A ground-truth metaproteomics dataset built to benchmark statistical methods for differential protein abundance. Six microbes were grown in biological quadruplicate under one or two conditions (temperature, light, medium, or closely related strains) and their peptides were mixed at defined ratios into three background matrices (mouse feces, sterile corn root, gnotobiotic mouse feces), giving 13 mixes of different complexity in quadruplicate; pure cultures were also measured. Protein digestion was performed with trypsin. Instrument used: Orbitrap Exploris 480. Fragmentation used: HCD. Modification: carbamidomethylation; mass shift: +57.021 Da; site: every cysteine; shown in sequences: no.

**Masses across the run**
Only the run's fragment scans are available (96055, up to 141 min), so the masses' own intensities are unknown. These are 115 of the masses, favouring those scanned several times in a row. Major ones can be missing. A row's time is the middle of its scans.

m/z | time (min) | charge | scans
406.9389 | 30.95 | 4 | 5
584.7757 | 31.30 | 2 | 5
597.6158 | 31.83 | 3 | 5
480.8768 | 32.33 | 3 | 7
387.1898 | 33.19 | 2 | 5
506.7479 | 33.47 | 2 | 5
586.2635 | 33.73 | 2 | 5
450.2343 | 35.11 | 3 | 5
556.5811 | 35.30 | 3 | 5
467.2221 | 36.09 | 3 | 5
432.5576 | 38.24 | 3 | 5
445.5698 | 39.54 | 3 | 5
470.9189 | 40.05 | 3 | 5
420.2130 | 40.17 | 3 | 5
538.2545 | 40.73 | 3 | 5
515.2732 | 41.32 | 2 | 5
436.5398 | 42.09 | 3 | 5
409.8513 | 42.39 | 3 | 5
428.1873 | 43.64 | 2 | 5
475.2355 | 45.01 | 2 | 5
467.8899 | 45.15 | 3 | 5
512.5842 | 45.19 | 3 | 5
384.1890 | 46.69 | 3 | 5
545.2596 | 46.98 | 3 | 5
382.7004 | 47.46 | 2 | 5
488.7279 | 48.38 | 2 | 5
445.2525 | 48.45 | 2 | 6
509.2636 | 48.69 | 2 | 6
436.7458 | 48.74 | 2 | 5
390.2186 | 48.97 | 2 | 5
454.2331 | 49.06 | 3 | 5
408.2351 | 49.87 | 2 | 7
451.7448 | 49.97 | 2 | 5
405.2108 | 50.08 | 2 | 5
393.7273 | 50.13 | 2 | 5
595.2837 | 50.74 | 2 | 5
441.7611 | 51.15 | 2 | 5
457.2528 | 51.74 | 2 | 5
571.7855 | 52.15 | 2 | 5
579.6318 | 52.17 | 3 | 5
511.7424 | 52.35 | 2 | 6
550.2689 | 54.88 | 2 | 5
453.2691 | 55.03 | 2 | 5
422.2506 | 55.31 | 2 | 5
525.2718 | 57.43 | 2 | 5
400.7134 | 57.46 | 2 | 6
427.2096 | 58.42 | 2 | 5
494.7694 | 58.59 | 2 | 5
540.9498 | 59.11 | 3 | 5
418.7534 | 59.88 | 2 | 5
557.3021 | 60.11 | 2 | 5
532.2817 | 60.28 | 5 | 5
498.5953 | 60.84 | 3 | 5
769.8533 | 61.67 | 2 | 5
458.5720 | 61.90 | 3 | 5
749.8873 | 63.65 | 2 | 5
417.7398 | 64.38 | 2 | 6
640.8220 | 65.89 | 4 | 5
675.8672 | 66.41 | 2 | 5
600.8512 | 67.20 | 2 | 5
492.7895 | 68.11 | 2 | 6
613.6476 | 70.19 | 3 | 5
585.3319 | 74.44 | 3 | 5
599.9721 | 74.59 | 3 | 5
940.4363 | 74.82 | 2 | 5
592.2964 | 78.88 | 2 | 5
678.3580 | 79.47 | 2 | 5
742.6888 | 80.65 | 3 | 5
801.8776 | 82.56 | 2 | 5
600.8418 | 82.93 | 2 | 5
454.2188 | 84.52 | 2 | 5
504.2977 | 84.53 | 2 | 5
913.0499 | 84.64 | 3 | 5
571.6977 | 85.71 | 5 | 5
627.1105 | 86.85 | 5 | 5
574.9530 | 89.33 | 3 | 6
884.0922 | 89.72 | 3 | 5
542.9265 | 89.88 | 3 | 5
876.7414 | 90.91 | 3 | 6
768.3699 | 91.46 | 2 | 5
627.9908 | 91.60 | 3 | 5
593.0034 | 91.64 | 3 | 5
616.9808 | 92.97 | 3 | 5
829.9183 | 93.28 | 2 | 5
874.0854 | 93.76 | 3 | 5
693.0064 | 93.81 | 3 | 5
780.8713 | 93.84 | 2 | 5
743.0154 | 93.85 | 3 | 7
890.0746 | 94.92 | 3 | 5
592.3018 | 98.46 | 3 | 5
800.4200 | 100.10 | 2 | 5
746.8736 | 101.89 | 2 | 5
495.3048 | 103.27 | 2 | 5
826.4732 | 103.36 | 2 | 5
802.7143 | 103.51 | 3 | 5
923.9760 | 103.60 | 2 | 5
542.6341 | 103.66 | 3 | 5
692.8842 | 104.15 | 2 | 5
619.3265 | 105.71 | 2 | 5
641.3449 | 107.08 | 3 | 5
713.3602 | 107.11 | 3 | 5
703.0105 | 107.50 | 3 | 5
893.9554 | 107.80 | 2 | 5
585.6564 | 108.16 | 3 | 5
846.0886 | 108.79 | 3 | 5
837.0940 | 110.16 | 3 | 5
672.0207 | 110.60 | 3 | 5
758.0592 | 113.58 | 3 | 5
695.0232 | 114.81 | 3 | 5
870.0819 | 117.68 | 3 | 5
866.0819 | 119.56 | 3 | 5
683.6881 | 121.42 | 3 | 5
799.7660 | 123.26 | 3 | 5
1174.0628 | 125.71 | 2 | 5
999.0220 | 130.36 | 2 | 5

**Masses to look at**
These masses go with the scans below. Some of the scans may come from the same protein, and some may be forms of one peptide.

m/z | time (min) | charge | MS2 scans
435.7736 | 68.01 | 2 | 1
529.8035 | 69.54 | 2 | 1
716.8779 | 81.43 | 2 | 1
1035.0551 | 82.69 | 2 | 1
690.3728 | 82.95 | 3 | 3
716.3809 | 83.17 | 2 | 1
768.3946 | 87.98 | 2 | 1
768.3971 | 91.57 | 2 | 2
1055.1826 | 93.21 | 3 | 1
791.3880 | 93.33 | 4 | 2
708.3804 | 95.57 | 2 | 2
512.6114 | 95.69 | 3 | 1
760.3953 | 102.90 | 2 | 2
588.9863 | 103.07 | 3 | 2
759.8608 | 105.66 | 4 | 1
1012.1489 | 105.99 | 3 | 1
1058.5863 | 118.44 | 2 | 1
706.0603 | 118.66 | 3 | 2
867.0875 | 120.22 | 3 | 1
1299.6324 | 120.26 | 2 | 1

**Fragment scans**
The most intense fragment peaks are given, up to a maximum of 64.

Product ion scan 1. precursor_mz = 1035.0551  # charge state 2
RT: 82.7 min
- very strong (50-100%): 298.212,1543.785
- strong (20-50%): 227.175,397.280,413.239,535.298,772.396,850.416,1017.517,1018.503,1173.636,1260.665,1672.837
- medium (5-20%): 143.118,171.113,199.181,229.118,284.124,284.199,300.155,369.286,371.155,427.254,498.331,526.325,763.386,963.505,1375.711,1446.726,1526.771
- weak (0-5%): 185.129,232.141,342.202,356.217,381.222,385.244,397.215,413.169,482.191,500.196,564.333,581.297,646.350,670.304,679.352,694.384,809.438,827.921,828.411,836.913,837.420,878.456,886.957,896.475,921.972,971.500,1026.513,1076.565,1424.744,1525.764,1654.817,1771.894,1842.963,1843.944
Possible sequences:
* IIAVEPADSPILSGGNPGPHK (confidence 0.99)
What each peak is: 143.118 [AV-CO internal], 171.113 [AV internal], 185.129 [IA internal], 199.181 [a2+], 227.175 [b2+], 229.118 [VE internal], 284.124 [PAD internal], 284.199 [IAV internal], 298.212 [b3+], 300.155 [AVE internal], 369.286 [a4+], 371.155 [PADS internal], 381.222 [y3+], 397.280 [b4+], 413.169 [EPAD internal], 413.239 [IAVE internal], 498.331 [a5+], 526.325 [b5+], 535.298 [y5+], 581.297 [PADSPI internal], 679.352 [y14-H2O++], 763.386 [y8+], 772.396 [y16++], 809.438 [b8+], 827.921 [y17-H2O++], 828.411 [y17-NH3++], 836.913 [y17++], 837.420 [y17++ isotope], 850.416 [y9+], 878.456 [b9-H2O+], 896.475 [b9+], 921.972 [y19++], 963.505 [y10+], 1076.565 [y11+], 1173.636 [y12+], 1260.665 [y13+], 1375.711 [y14+], 1446.726 [y15+], 1525.764 [y16-H2O+], 1526.771 [y16-NH3+], 1543.785 [y16+], 1654.817 [y17-H2O+], 1672.837 [y17+], 1771.894 [y18+], 1842.963 [y19+]

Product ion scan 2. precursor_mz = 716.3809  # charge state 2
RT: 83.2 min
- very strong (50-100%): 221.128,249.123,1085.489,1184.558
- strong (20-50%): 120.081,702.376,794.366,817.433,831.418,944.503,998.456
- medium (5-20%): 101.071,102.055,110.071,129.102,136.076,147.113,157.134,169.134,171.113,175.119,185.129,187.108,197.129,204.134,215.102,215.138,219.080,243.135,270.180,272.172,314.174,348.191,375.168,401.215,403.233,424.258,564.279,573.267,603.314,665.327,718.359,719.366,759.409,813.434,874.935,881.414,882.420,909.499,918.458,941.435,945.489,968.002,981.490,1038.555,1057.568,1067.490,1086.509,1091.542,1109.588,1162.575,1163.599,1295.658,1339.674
Possible sequences:
* IGVAM[Oxidation]IEGLEAQGK (confidence 0.99)
What each peak is: 101.071 [imm. Q], 102.055 [imm. E], 129.102 [y1-H2O+], 147.113 [y1+], 171.113 [b2+], 187.108 [y2-NH3+], 204.134 [y2+], 270.180 [b3+], 403.233 [y4+], 702.376 [y7+], 831.418 [y8+], 944.503 [y9+], 1091.542 [y10+], 1162.575 [y11+]
Likely interfering peptide: TFVSGFETYPER [z=2] - 175.119 [y1+], 249.123 [b2+], 348.191 [b3+], 401.215 [y3+], 564.279 [y4+], 665.327 [y5+], 794.366 [y6+], 941.435 [y7+], 998.456 [y8+], 1085.489 [y9+], 1184.558 [y10+]

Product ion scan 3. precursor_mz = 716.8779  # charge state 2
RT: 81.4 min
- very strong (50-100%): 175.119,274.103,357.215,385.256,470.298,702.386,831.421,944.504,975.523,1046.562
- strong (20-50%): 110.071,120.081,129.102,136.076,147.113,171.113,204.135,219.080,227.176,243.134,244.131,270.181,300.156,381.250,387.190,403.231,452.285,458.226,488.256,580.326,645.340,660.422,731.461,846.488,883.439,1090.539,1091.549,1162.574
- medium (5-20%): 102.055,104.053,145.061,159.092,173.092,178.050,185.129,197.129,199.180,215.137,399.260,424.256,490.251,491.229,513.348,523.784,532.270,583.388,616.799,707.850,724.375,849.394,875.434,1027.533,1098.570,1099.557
Possible sequences:
* IGVAM[Oxidation]IEGLEAQGK isolated at M+1 (confidence 0.99)
What each peak is: 102.055 [imm. E], 104.053 [imm. M], 129.102 [y1-H2O+], 147.113 [y1+], 171.113 [b2+], 204.135 [y2+], 270.181 [b3+], 300.156 [IEG internal], 403.231 [y4+], 424.256 [b5-CH4SO+], 488.256 [b5+], 532.270 [y5+], 702.386 [y7+], 831.421 [y8+], 944.504 [y9+], 1091.549 [y10+], 1162.574 [y11+]

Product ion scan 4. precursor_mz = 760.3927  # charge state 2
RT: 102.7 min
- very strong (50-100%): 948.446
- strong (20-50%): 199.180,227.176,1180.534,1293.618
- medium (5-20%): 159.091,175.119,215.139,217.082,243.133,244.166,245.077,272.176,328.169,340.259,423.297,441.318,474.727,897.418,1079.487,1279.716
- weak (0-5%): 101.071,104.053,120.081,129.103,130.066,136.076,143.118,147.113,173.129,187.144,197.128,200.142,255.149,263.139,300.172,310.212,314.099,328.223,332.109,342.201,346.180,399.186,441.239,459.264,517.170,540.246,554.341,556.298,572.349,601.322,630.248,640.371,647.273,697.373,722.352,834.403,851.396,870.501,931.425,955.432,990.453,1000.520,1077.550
Possible sequences:
* LILTMPETMSVER (confidence 0.99)
What each peak is: 104.053 [imm. M], 175.119 [y1+], 187.144 [LT-CO internal], 197.128 [LT-H2O internal], 199.180 [a2+], 215.139 [LT internal], 227.176 [b2+], 310.212 [ILT-H2O internal], 328.169 [LTM-H2O internal], 328.223 [ILT internal], 340.259 [b3+], 346.180 [LTM internal], 423.297 [b4-H2O+], 459.264 [ILTM internal], 474.727 [y8++], 540.246 [y9++], 554.341 [b5-H2O+], 572.349 [b5+], 722.352 [y6+], 851.396 [y7+], 931.425 [y8-NH3+], 948.446 [y8+], 1079.487 [y9+], 1180.534 [y10+], 1293.618 [y11+]

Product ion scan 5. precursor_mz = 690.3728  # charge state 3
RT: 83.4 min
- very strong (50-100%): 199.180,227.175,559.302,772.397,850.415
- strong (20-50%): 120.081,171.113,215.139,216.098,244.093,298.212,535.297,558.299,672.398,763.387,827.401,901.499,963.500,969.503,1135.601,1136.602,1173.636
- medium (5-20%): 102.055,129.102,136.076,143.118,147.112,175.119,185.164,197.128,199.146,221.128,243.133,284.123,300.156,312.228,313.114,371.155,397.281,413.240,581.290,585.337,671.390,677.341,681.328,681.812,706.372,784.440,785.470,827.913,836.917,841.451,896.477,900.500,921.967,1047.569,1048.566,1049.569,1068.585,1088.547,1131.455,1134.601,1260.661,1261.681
Same neutral mass as scan 1, at another charge. Recurring here: that scan's y8+, y9+, y10+, y12+, y13+, y16++, y17++ and y19++.
Possible sequences:
* IIAVEPADSPILSGGNPGPHK (confidence 0.99)
What each peak is: 102.055 [imm. E], 129.102 [y1-H2O+], 143.118 [AV-CO internal], 147.112 [y1+], 171.113 [AV internal], 199.180 [a2+], 227.175 [b2+], 284.123 [PAD internal], 298.212 [b3+], 300.156 [AVE internal], 371.155 [PADS internal], 397.281 [b4+], 413.240 [IAVE internal], 535.297 [y5+], 581.290 [PADSPI internal], 763.387 [y8+], 772.397 [y16++], 827.913 [y17-H2O++], 836.917 [y17++], 850.415 [y9+], 896.477 [b9+], 921.967 [y19++], 963.500 [y10+], 969.503 [y20-H2O++], 1173.636 [y12+], 1260.661 [y13+]

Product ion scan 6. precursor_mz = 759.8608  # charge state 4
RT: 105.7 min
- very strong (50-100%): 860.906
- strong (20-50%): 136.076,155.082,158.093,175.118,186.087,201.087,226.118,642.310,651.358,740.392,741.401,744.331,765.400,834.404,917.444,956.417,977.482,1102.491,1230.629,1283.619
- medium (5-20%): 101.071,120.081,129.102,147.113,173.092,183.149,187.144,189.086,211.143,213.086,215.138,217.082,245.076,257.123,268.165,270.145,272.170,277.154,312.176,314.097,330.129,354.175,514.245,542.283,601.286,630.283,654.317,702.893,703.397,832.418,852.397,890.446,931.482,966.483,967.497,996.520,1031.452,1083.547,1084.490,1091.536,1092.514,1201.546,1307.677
Possible sequences:
* AEELASSLDDAVIPQQFENPDNPEIHR isolated at M+2 (confidence 0.90)
What each peak is: 101.071 [imm. Q], 120.081 [imm. F], 158.093 [y1-NH3+], 173.092 [a2+], 175.118 [y1+], 201.087 [b2+], 312.176 [y2+], 330.129 [b3+], 354.175 [PQQ internal], 514.245 [b5+], 601.286 [b6+], 651.358 [y5+], 744.331 [PQQFEN internal], 765.400 [y6+], 852.397 [y14-NH3++], 860.906 [y14++], 917.444 [y15++], 977.482 [y8+], 1031.452 [b10+], 1084.490 [b11-H2O+], 1091.536 [y9+], 1102.491 [b11+], 1201.546 [b12+]

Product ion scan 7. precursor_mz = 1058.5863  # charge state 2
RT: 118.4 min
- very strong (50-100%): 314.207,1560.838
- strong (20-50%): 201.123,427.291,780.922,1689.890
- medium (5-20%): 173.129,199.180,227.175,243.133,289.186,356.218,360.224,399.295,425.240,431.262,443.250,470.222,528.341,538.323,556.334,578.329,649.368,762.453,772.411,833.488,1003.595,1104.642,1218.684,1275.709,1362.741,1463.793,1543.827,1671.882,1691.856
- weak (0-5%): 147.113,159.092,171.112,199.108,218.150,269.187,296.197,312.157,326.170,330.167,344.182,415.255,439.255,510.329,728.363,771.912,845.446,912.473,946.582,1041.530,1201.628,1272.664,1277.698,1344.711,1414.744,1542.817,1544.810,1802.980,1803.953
Possible sequences:
* TVLIEPTSGNTGIALAFAAAAK (confidence 0.99)
What each peak is: 147.113 [y1+], 171.112 [GI internal], 173.129 [a2+], 199.108 [PT internal], 199.180 [LI-CO internal], 201.123 [b2+], 218.150 [y2+], 227.175 [LI internal], 243.133 [IE internal], 289.186 [y3+], 296.197 [b3-H2O+], 314.207 [b3+], 356.218 [LIE internal], 360.224 [y4+], 399.295 [a4+], 427.291 [b4+], 431.262 [y5+], 528.341 [a5+], 538.323 [b5-H2O+], 556.334 [b5+], 578.329 [y6+], 649.368 [y7+], 762.453 [y8+], 771.912 [y17-H2O++], 772.411 [y17-NH3++], 780.922 [y17++], 833.488 [y9+], 845.446 [y18++], 946.582 [y10+], 1003.595 [y11+], 1104.642 [y12+], 1218.684 [y13+], 1275.709 [y14+], 1362.741 [y15+], 1463.793 [y16+], 1542.817 [y17-H2O+], 1543.827 [y17-NH3+], 1560.838 [y17+], 1671.882 [y18-H2O+], 1689.890 [y18+], 1802.980 [y19+]

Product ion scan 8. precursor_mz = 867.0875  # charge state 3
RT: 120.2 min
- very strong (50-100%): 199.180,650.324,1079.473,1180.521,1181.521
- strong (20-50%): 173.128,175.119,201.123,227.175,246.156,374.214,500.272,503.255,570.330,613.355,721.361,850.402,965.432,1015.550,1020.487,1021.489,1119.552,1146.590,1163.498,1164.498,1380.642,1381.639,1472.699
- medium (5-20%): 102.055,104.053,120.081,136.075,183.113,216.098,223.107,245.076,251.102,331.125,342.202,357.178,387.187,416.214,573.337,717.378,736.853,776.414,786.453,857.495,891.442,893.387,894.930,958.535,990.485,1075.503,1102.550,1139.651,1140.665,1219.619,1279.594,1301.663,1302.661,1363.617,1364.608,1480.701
Possible sequences:
* ILDTGIYDEVVTVTNDEAFEQAR isolated at M+1 (confidence 0.99)
What each peak is: 102.055 [imm. E], 120.081 [imm. F], 136.075 [imm. Y], 173.128 [VT-CO internal], 175.119 [y1+], 183.113 [VT-H2O internal], 199.180 [a2+], 201.123 [VT internal], 216.098 [TN internal], 227.175 [b2+], 245.076 [DE internal], 246.156 [y2+], 331.125 [TND internal], 342.202 [b3+], 374.214 [y3+], 387.187 [LDTG internal], 416.214 [TVTN internal], 500.272 [b5+], 503.255 [y4+], 613.355 [b6+], 650.324 [y5+], 721.361 [y6+], 776.414 [b7+], 850.402 [y7+], 891.442 [b8+], 965.432 [y8+], 1020.487 [b9+], 1021.489 [b9+ isotope], 1079.473 [y9+], 1119.552 [b10+], 1163.498 [y10-NH3+], 1164.498 [y10-NH3+ isotope], 1180.521 [y10+], 1181.521 [y10+ isotope], 1279.594 [y11+], 1301.663 [b12-H2O+], 1302.661 [b12-H2O+ isotope], 1363.617 [y12-NH3+], 1380.642 [y12+], 1381.639 [y12+ isotope]

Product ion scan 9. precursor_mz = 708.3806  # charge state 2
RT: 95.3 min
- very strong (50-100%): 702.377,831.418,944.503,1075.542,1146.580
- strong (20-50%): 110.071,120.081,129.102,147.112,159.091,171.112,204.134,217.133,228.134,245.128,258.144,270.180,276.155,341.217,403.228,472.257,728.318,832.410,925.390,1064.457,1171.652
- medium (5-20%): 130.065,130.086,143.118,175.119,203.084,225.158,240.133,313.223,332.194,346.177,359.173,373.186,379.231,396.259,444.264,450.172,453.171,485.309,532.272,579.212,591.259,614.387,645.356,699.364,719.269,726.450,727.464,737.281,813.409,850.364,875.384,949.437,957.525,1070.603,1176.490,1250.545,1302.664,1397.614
Relative to scan 2, this peptide measures about 16.00 Da lighter. Shared peaks include scan 2's b2+, b3+, y1+, y2+, y4+, y7+, y8+ and y9+. Shifted by that mass: scan 2's y10+ to 1075.542, y11+ to 1146.580.
Possible sequences:
* IGVAMIEGLEAQGK (confidence 0.99)
What each peak is: 129.102 [y1-H2O+], 130.086 [y1-NH3+], 143.118 [a2+], 147.112 [y1+], 171.112 [b2+], 203.084 [AM internal], 204.134 [y2+], 228.134 [GVA internal], 270.180 [b3+], 313.223 [a4+], 332.194 [y3+], 341.217 [b4+], 359.173 [GVAM internal], 403.228 [y4+], 444.264 [a5+], 472.257 [b5+], 532.272 [y5+], 645.356 [y6+], 702.377 [y7+], 813.409 [y8-H2O+], 831.418 [y8+], 944.503 [y9+], 1075.542 [y10+], 1146.580 [y11+], 1302.664 [y13+]

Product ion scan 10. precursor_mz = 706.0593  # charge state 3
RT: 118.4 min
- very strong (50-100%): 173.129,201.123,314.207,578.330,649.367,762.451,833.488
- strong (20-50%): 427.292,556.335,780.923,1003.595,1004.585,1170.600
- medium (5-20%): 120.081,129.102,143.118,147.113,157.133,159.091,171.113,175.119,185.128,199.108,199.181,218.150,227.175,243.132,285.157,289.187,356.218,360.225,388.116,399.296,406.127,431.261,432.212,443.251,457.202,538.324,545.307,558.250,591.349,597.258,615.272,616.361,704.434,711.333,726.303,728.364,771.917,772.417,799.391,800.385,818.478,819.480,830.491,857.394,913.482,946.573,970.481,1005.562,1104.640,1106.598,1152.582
The same neutral mass as scan 7, at another charge and at about the same time. Shared peaks include that scan's y6+, y7+, y8+, y9+, y10+, y11+, y12+ and y17++.
Possible sequences:
* TVLIEPTSGNTGIALAFAAAAK (confidence 0.99)
What each peak is: 120.081 [imm. F], 129.102 [y1-H2O+], 143.118 [GI-CO internal], 147.113 [y1+], 157.133 [IA-CO internal], 171.113 [GI internal], 173.129 [a2+], 185.128 [IA internal], 199.108 [PT internal], 199.181 [LI-CO internal], 201.123 [b2+], 218.150 [y2+], 227.175 [LI internal], 243.132 [IE internal], 285.157 [AAAA internal], 289.187 [y3+], 314.207 [b3+], 356.218 [LIE internal], 360.225 [y4+], 399.296 [a4+], 427.292 [b4+], 431.261 [y5+], 457.202 [PTSGN internal], 538.324 [b5-H2O+], 556.335 [b5+], 558.250 [PTSGNT internal], 578.330 [y6+], 649.367 [y7+], 762.451 [y8+], 771.917 [y17-H2O++], 772.417 [y17-H2O++ isotope], 780.923 [y17++], 833.488 [y9+], 946.573 [y10+], 1003.595 [y11+], 1104.640 [y12+], 1152.582 [b12-H2O+], 1170.600 [b12+]

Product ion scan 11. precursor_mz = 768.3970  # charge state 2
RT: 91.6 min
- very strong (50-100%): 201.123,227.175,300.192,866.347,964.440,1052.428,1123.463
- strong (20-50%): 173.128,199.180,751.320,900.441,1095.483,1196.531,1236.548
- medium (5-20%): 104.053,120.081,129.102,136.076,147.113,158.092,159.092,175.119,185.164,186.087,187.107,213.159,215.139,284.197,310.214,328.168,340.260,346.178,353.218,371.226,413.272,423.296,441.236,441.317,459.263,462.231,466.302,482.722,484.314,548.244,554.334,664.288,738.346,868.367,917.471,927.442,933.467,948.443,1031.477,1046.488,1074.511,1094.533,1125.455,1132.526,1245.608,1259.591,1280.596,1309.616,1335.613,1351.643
Against scan 4, this peptide measures about 16.01 Da heavier. Recurring here: that scan's b2+, b3+ and y1+. Shifted by that mass, divided by the ion's charge: that scan's y6+ to 738.346, y8+ to 964.440, y8++ to 482.722, y9+ to 1095.483, y9++ to 548.244.
Possible sequences:
* LILTMPETM[Oxidation]SVER (confidence 0.99)
What each peak is: 104.053 [imm. M], 158.092 [y1-NH3+], 175.119 [y1+], 199.180 [a2+], 227.175 [b2+], 328.168 [LTM-H2O internal], 340.260 [b3+], 346.178 [LTM internal], 423.296 [b4-H2O+], 459.263 [ILTM internal], 482.722 [y8++], 548.244 [y9++], 554.334 [b5-H2O+], 738.346 [y6+], 900.441 [y8-CH4SO+], 964.440 [y8+], 1031.477 [y9-CH4SO+], 1095.483 [y9+], 1132.526 [y10-CH4SO+], 1196.531 [y10+], 1245.608 [y11-CH4SO+], 1309.616 [y11+]
Likely interfering peptide: SIVLAWDSSDEASR [z=2] - 201.123 [b2+], 300.192 [b3+], 462.231 [y4+], 484.314 [b5+], 664.288 [y6+], 751.320 [y7+], 866.347 [y8+], 1052.428 [y9+], 1074.511 [b10+], 1123.463 [y10+], 1236.548 [y11+], 1335.613 [y12+]

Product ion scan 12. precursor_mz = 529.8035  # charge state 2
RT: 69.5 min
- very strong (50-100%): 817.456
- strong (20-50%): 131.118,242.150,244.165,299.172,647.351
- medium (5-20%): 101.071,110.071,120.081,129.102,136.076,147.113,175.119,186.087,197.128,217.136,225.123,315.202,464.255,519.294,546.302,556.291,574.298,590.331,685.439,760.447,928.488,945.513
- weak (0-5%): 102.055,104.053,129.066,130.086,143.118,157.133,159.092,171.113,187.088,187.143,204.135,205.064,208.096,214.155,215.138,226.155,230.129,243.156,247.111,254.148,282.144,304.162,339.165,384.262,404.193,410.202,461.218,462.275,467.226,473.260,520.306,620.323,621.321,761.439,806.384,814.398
Possible sequences:
* IQGIGAGFAPK (confidence 0.99)
What each peak is: 101.071 [imm. Q], 120.081 [imm. F], 129.066 [GA internal], 129.102 [y1-H2O+], 130.086 [y1-NH3+], 143.118 [GI-CO internal], 147.113 [y1+], 171.113 [GI internal], 186.087 [QG internal], 214.155 [a2+], 225.123 [b2-NH3+], 226.155 [y2-H2O+], 242.150 [b2+], 244.165 [y2+], 282.144 [b3-NH3+], 299.172 [b3+], 315.202 [y3+], 462.275 [y4+], 473.260 [y10++], 519.294 [y5+], 590.331 [y6+], 647.351 [y7+], 817.456 [y9+], 928.488 [y10-NH3+], 945.513 [y10+]

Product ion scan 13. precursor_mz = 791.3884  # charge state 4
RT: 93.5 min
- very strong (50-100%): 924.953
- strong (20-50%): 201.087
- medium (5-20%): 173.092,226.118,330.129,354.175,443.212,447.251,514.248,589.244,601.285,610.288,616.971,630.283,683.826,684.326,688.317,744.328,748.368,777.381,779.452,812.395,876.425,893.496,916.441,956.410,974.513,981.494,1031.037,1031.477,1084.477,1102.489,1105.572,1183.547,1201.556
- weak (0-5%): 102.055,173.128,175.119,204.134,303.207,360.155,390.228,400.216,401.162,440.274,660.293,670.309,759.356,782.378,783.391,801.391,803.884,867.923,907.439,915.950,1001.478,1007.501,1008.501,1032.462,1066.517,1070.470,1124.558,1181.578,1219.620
Possible sequences:
* AEELASSLDDAVIPQQFENPDNPEIHRK (confidence 0.99)
What each peak is: 102.055 [imm. E], 173.092 [a2+], 201.087 [b2+], 226.118 [PQ internal], 330.129 [b3+], 354.175 [PQQ internal], 390.228 [y6++], 440.274 [y3+], 443.212 [b4+], 447.251 [y7++], 514.248 [b5+], 601.285 [b6+], 616.971 [y15+++], 670.309 [b7-H2O+], 688.317 [b7+], 744.328 [PQQFEN internal], 748.368 [y12++], 779.452 [y6+], 783.391 [b8-H2O+], 801.391 [b8+], 803.884 [y13-NH3++], 812.395 [y13++], 867.923 [y14-NH3++], 876.425 [y14++], 893.496 [y7+], 907.439 [y24+++], 915.950 [y15-H2O++], 924.953 [y15++], 981.494 [y16++], 1031.037 [y17++], 1084.477 [b11-H2O+], 1102.489 [b11+], 1105.572 [y9+], 1181.578 [y20++], 1183.547 [b12-H2O+], 1201.556 [b12+], 1219.620 [y10+]

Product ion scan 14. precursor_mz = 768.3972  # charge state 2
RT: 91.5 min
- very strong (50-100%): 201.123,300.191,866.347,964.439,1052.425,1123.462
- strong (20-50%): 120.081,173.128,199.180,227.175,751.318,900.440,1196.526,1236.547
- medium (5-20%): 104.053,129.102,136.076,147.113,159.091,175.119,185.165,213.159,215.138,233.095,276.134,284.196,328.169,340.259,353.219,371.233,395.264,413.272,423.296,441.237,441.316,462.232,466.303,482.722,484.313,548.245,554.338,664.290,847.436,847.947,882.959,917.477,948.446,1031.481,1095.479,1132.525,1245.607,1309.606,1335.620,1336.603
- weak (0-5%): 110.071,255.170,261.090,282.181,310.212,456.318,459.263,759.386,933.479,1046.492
Same precursor as scan 11 and at about the same time. Recurring here: that scan's b3+, y1+, y8+, y8++, y9+, y9++, y10+ and y11+.
Possible sequences:
* LILTMPETM[Oxidation]SVER (confidence 0.90)
What each peak is: 104.053 [imm. M], 175.119 [y1+], 199.180 [a2+], 227.175 [b2+], 340.259 [b3+], 423.296 [b4-H2O+], 459.263 [ILTM internal], 482.722 [y8++], 548.245 [y9++], 554.338 [b5-H2O+], 759.386 [prec-H2O++], 900.440 [y8-CH4SO+], 964.439 [y8+], 1031.481 [y9-CH4SO+], 1095.479 [y9+], 1132.525 [y10-CH4SO+], 1196.526 [y10+], 1245.607 [y11-CH4SO+], 1309.606 [y11+]
Likely interfering peptide: SIVLAWDSSDEASR [z=2] - 201.123 [b2+], 300.191 [b3+], 413.272 [b4+], 462.232 [y4+], 484.313 [b5+], 664.290 [y6+], 751.318 [y7+], 866.347 [y8+], 1052.425 [y9+], 1123.462 [y10+], 1236.547 [y11+], 1335.620 [y12+]

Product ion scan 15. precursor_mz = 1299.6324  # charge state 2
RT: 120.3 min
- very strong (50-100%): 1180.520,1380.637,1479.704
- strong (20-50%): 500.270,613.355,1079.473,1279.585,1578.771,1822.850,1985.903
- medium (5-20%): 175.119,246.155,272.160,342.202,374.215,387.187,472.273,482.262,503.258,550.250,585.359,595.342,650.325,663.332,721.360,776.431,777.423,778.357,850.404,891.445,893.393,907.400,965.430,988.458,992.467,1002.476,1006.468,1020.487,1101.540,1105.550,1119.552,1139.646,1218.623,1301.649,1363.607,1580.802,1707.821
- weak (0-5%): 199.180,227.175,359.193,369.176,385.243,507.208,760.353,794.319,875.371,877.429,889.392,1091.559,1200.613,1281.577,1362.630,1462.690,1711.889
Possible sequences:
* ILDTGIYDEVVTVTNDEAFEQAR (confidence 0.99)
What each peak is: 175.119 [y1+], 199.180 [a2+], 227.175 [b2+], 246.155 [y2+], 272.160 [TGI internal], 342.202 [b3+], 374.215 [y3+], 387.187 [LDTG internal], 472.273 [a5+], 482.262 [b5-H2O+], 500.270 [b5+], 503.258 [y4+], 507.208 [YDEV internal], 585.359 [a6+], 595.342 [b6-H2O+], 613.355 [b6+], 650.325 [y5+], 721.360 [y6+], 850.404 [y7+], 891.445 [b8+], 965.430 [y8+], 1002.476 [b9-H2O+], 1020.487 [b9+], 1079.473 [y9+], 1091.559 [a10+], 1101.540 [b10-H2O+], 1119.552 [b10+], 1180.520 [y10+], 1200.613 [b11-H2O+], 1218.623 [b11+], 1279.585 [y11+], 1301.649 [b12-H2O+], 1362.630 [y12-H2O+], 1363.607 [y12-NH3+], 1380.637 [y12+], 1462.690 [y13-NH3+], 1479.704 [y13+], 1578.771 [y14+], 1707.821 [y15+], 1822.850 [y16+], 1985.903 [y17+]

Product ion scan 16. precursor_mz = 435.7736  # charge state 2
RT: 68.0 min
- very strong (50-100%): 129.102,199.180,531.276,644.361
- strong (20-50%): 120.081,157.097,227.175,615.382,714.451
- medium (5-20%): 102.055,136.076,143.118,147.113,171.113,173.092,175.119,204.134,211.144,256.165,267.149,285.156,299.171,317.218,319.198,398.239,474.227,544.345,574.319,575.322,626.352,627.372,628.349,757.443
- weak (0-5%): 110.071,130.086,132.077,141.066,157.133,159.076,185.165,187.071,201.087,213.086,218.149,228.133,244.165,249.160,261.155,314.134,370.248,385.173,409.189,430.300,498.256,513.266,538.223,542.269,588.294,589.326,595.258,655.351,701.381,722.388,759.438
Possible sequences:
* GVVANLIGK (confidence 0.99)
What each peak is: 129.102 [a2+], 130.086 [y1-NH3+], 147.113 [y1+], 157.097 [b2+], 204.134 [y2+], 256.165 [b3+], 285.156 [VAN internal], 299.171 [ANL internal], 317.218 [y3+], 398.239 [VANL internal], 430.300 [y4+], 544.345 [y5+], 615.382 [y6+], 714.451 [y7+]

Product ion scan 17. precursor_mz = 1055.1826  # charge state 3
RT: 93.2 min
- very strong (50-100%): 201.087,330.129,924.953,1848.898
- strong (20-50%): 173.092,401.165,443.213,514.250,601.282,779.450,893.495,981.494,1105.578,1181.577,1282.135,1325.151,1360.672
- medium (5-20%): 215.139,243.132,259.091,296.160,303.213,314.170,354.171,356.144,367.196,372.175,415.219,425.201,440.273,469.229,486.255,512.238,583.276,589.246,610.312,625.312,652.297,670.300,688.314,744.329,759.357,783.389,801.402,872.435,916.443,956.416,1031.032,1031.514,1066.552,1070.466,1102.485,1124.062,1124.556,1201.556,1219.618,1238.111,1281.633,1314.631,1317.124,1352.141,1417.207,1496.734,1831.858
Possible sequences:
* AEELASSLDDAVIPQQFENPDNPEIHRK isolated at M+1 (confidence 0.99)
What each peak is: 173.092 [a2+], 201.087 [b2+], 215.139 [EL-CO internal], 243.132 [EL internal], 259.091 [EE internal], 296.160 [ELA-H2O internal], 303.213 [y2+], 314.170 [ELA internal], 330.129 [b3+], 372.175 [EEL internal], 401.165 [DDAV internal], 415.219 [a4+], 425.201 [b4-H2O+], 440.273 [y3+], 443.213 [b4+], 486.255 [a5+], 514.250 [b5+], 583.276 [b6-H2O+], 601.282 [b6+], 610.312 [y10++], 670.300 [b7-H2O+], 688.314 [b7+], 744.329 [PQQFEN internal], 779.450 [y6+], 783.389 [b8-H2O+], 801.402 [b8+], 893.495 [y7+], 924.953 [y15++], 981.494 [y16++], 1031.032 [y17++], 1066.552 [y18++], 1102.485 [b11+], 1105.578 [y9+], 1124.062 [y19++], 1124.556 [y19++ isotope], 1181.577 [y20++], 1201.556 [b12+], 1219.618 [y10+], 1238.111 [y21++], 1281.633 [y22++], 1282.135 [y22++ isotope], 1314.631 [b13+], 1325.151 [y23++], 1352.141 [y24-NH3++], 1360.672 [y24++], 1417.207 [y25++], 1831.858 [y15-NH3+], 1848.898 [y15+]

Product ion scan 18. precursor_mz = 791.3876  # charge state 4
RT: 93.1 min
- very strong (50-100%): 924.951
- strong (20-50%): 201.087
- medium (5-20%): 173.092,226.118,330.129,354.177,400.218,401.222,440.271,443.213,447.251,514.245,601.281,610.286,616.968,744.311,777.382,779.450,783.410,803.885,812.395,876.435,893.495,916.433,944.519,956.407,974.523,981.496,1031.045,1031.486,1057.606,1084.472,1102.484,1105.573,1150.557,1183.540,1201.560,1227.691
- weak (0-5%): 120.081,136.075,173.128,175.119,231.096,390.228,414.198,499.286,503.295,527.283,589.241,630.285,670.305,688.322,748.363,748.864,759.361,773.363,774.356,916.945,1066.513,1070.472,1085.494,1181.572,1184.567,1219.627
Same precursor as scan 13 and at about the same time. Recurring here: scan 13's y10+, y12++, y13++, y14++, y15++, y15+++, y16++ and y20++.
Possible sequences:
* AEELASSLDDAVIPQQFENPDNPEIHRK (confidence 0.99)
What each peak is: 120.081 [imm. F], 173.092 [a2+], 201.087 [b2+], 226.118 [PQ internal], 330.129 [b3+], 354.177 [PQQ internal], 390.228 [y6++], 440.271 [y3+], 443.213 [b4+], 447.251 [y7++], 514.245 [b5+], 601.281 [b6+], 616.968 [y15+++], 630.285 [PQQFE internal], 670.305 [b7-H2O+], 688.322 [b7+], 748.363 [y12++], 748.864 [y12++ isotope], 779.450 [y6+], 803.885 [y13-NH3++], 812.395 [y13++], 876.435 [y14++], 893.495 [y7+], 916.433 [b9+], 924.951 [y15++], 981.496 [y16++], 1084.472 [b11-H2O+], 1102.484 [b11+], 1105.573 [y9+], 1181.572 [y20++], 1183.540 [b12-H2O+], 1201.560 [b12+], 1219.627 [y10+]

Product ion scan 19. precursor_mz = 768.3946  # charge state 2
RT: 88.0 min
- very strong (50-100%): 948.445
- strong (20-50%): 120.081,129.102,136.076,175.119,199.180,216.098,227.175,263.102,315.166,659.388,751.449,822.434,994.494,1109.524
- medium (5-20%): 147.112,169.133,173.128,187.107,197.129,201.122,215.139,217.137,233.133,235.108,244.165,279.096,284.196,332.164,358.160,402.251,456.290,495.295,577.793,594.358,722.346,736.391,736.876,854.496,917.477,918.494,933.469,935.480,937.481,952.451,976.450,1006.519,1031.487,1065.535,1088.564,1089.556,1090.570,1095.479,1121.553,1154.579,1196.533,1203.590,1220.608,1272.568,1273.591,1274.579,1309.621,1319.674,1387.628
The same precursor as scan 11, but 4 min earlier. A modification may sit on another residue here, which would move the fragments between the two sites. The peaks in common include scan 11's b2+, y1+, y9+, y10+ and y11+.
Possible sequences:
* LILTM[Oxidation]PETMSVER (confidence 0.99)
What each peak is: 175.119 [y1+], 199.180 [a2+], 227.175 [b2+], 722.346 [y6+], 736.391 [prec-CH4SO++], 948.445 [y8+], 1031.487 [y9-CH4SO+], 1095.479 [y9+], 1196.533 [y10+], 1309.621 [y11+]

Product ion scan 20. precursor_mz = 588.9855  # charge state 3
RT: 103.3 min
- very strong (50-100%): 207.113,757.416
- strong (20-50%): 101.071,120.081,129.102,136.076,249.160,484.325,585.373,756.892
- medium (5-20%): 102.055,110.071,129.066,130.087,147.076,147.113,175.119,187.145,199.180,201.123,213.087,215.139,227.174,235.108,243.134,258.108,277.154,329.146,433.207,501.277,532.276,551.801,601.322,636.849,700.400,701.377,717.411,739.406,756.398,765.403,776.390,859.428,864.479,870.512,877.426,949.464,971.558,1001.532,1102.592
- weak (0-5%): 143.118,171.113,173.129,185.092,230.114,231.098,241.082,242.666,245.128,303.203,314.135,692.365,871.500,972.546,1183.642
Possible sequences:
* IYSSITETIGDTPLVR (confidence 0.99)
What each peak is: 102.055 [imm. E], 136.076 [imm. Y], 175.119 [y1+], 242.666 [y4++], 249.160 [a2+], 277.154 [b2+], 314.135 [DTP internal], 433.207 [b4-H2O+], 484.325 [y4+], 585.373 [y5+], 601.322 [y11++], 700.400 [y6+], 701.377 [y13++], 739.406 [y7-H2O+], 757.416 [y7+], 776.390 [b7-H2O+], 870.512 [y8+], 877.426 [b8-H2O+], 971.558 [y9+], 1183.642 [y11-H2O+]
Likely interfering peptide: SFQEAVTHFETLAGVK [z=3] - 147.113 [y1+], 235.108 [b2+], 303.203 [y3+], 717.411 [y7+], 864.479 [y8+], 1102.592 [y10+]

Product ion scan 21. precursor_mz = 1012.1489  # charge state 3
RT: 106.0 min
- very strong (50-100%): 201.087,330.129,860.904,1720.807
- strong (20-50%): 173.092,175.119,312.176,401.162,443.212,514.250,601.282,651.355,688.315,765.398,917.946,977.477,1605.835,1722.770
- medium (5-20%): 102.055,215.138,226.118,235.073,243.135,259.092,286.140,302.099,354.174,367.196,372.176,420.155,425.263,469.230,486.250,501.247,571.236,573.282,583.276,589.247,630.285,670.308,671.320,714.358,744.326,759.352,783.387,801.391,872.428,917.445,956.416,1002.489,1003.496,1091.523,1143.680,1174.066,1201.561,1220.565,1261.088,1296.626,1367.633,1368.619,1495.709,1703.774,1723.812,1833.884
Compared with scan 18, this peptide measures about 128.10 Da lighter. Shared peaks include scan 18's b2+, b3+, b4+, b5+, b6+, b7+ and b12+. Shifted by that mass: that scan's y3+ to 312.176 (y2+ here), y6+ to 651.355 (y5+ here), y7+ to 765.398 (y6+ here), y9+ to 977.477 (y8+ here), y10+ to 1091.523 (y9+ here).
Possible sequences:
* AEELASSLDDAVIPQQFENPDNPEIHR (confidence 0.99)
What each peak is: 102.055 [imm. E], 173.092 [a2+], 175.119 [y1+], 201.087 [b2+], 215.138 [EL-CO internal], 226.118 [PQ internal], 243.135 [EL internal], 259.092 [EE internal], 286.140 [DAV internal], 302.099 [DDA internal], 312.176 [y2+], 330.129 [b3+], 354.174 [PQQ internal], 372.176 [EEL internal], 425.263 [y3+], 443.212 [b4+], 501.247 [PQQF internal], 514.250 [b5+], 583.276 [b6-H2O+], 601.282 [b6+], 630.285 [PQQFE internal], 651.355 [y5+], 670.308 [b7-H2O+], 688.315 [b7+], 744.326 [PQQFEN internal], 765.398 [y6+], 783.387 [b8-H2O+], 801.391 [b8+], 860.904 [y14++], 917.445 [y15++], 917.946 [y15++ isotope], 977.477 [y8+], 1002.489 [y17++], 1091.523 [y9+], 1174.066 [y20++], 1201.561 [b12+], 1220.565 [y10+], 1261.088 [y22++], 1296.626 [y23++], 1367.633 [y11+], 1703.774 [y14-NH3+], 1720.807 [y14+], 1833.884 [y15+]

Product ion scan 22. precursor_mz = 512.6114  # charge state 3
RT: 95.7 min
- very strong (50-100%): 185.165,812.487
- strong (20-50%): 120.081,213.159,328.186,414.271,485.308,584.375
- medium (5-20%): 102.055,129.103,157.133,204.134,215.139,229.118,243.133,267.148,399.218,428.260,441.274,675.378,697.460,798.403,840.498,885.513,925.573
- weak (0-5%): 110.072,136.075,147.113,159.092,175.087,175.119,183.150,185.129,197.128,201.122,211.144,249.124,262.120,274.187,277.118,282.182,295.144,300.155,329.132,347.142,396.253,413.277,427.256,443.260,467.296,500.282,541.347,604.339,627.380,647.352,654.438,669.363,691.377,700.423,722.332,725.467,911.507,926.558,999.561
Possible sequences:
* LEFFNPIASVKDR (confidence 0.99)
What each peak is: 102.055 [imm. E], 120.081 [imm. F], 175.119 [y1+], 215.139 [a2+], 243.133 [b2+], 443.260 [y8++], 500.282 [y9++], 604.339 [y5+], 647.352 [y11++], 675.378 [y6+], 885.513 [y8+], 999.561 [y9+]
Likely interfering peptide: VIDLVAPLGK [z=2] - 147.113 [y1+], 204.134 [y2+], 213.159 [b2+], 328.186 [b3+], 414.271 [y4+], 441.274 [b4+], 485.308 [y5+], 584.375 [y6+], 697.460 [y7+], 812.487 [y8+], 925.573 [y9+]

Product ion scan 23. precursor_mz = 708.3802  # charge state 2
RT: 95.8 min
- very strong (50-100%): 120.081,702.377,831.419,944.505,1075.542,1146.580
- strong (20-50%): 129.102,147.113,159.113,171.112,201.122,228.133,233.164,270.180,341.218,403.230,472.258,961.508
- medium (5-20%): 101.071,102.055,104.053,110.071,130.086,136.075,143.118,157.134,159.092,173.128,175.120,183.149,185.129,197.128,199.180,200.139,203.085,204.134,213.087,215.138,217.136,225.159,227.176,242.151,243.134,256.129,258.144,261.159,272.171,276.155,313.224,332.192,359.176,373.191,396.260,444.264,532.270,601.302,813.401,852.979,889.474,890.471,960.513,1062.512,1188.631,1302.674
The same precursor as scan 9. Shared peaks include scan 9's y4+, y5+, y7+, y8+, y9+, y10+, y11+ and y13+.
Possible sequences:
* IGVAMIEGLEAQGK (confidence 0.99)
What each peak is: 101.071 [imm. Q], 102.055 [imm. E], 104.053 [imm. M], 129.102 [y1-H2O+], 130.086 [y1-NH3+], 143.118 [a2+], 147.113 [y1+], 171.112 [b2+], 203.085 [AM internal], 204.134 [y2+], 215.138 [IE-CO internal], 228.133 [GVA internal], 243.134 [IE internal], 270.180 [b3+], 313.224 [a4+], 332.192 [y3+], 341.218 [b4+], 359.176 [GVAM internal], 403.230 [y4+], 444.264 [a5+], 472.258 [b5+], 532.270 [y5+], 702.377 [y7+], 813.401 [y8-H2O+], 831.419 [y8+], 944.505 [y9+], 1075.542 [y10+], 1146.580 [y11+], 1302.674 [y13+]

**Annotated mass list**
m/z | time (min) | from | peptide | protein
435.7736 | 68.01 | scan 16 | GVVANLIGK | cysK
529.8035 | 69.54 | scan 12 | IQGIGAGFAPK | cysK
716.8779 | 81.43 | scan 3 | IGVAM[Oxidation]IEGLEAQGK isolated at M+1 | cysK
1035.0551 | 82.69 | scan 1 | IIAVEPADSPILSGGNPGPHK | cysK
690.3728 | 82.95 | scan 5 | IIAVEPADSPILSGGNPGPHK | cysK
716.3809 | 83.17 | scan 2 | IGVAM[Oxidation]IEGLEAQGK | cysK
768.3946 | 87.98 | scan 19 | LILTM[Oxidation]PETMSVER | cysK
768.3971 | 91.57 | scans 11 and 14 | LILTMPETM[Oxidation]SVER | cysK
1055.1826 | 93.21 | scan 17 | AEELASSLDDAVIPQQFENPDNPEIHRK isolated at M+1 | cysK
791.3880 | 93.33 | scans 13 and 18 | AEELASSLDDAVIPQQFENPDNPEIHRK | cysK
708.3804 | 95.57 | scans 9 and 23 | IGVAMIEGLEAQGK | cysK
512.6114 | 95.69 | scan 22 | LEFFNPIASVKDR | cysK
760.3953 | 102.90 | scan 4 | LILTMPETMSVER | cysK
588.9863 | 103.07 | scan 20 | IYSSITETIGDTPLVR | cysK
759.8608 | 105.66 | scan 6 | AEELASSLDDAVIPQQFENPDNPEIHR isolated at M+2 | cysK
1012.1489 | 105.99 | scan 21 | AEELASSLDDAVIPQQFENPDNPEIHR | cysK
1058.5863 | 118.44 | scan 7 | TVLIEPTSGNTGIALAFAAAAK | cysK
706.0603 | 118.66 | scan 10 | TVLIEPTSGNTGIALAFAAAAK | cysK
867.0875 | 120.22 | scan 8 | ILDTGIYDEVVTVTNDEAFEQAR isolated at M+1 | cysK
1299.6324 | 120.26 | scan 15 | ILDTGIYDEVVTVTNDEAFEQAR | cysK

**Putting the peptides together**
- Scans 1, 2, 3, 4, 5, 6, 7, 8, 9, 10, 11, 12, 13, 14, 15, 16, 17, 18, 19, 20, 21, 22 and 23: 11 peptides of cysteine synthase (cysK, Q1MMH2, Rhizobium johnstonii). These scans cover residues 10-25, 34-69, 75-96, 100-112, 139-166 and 209-263 of its 320 residues.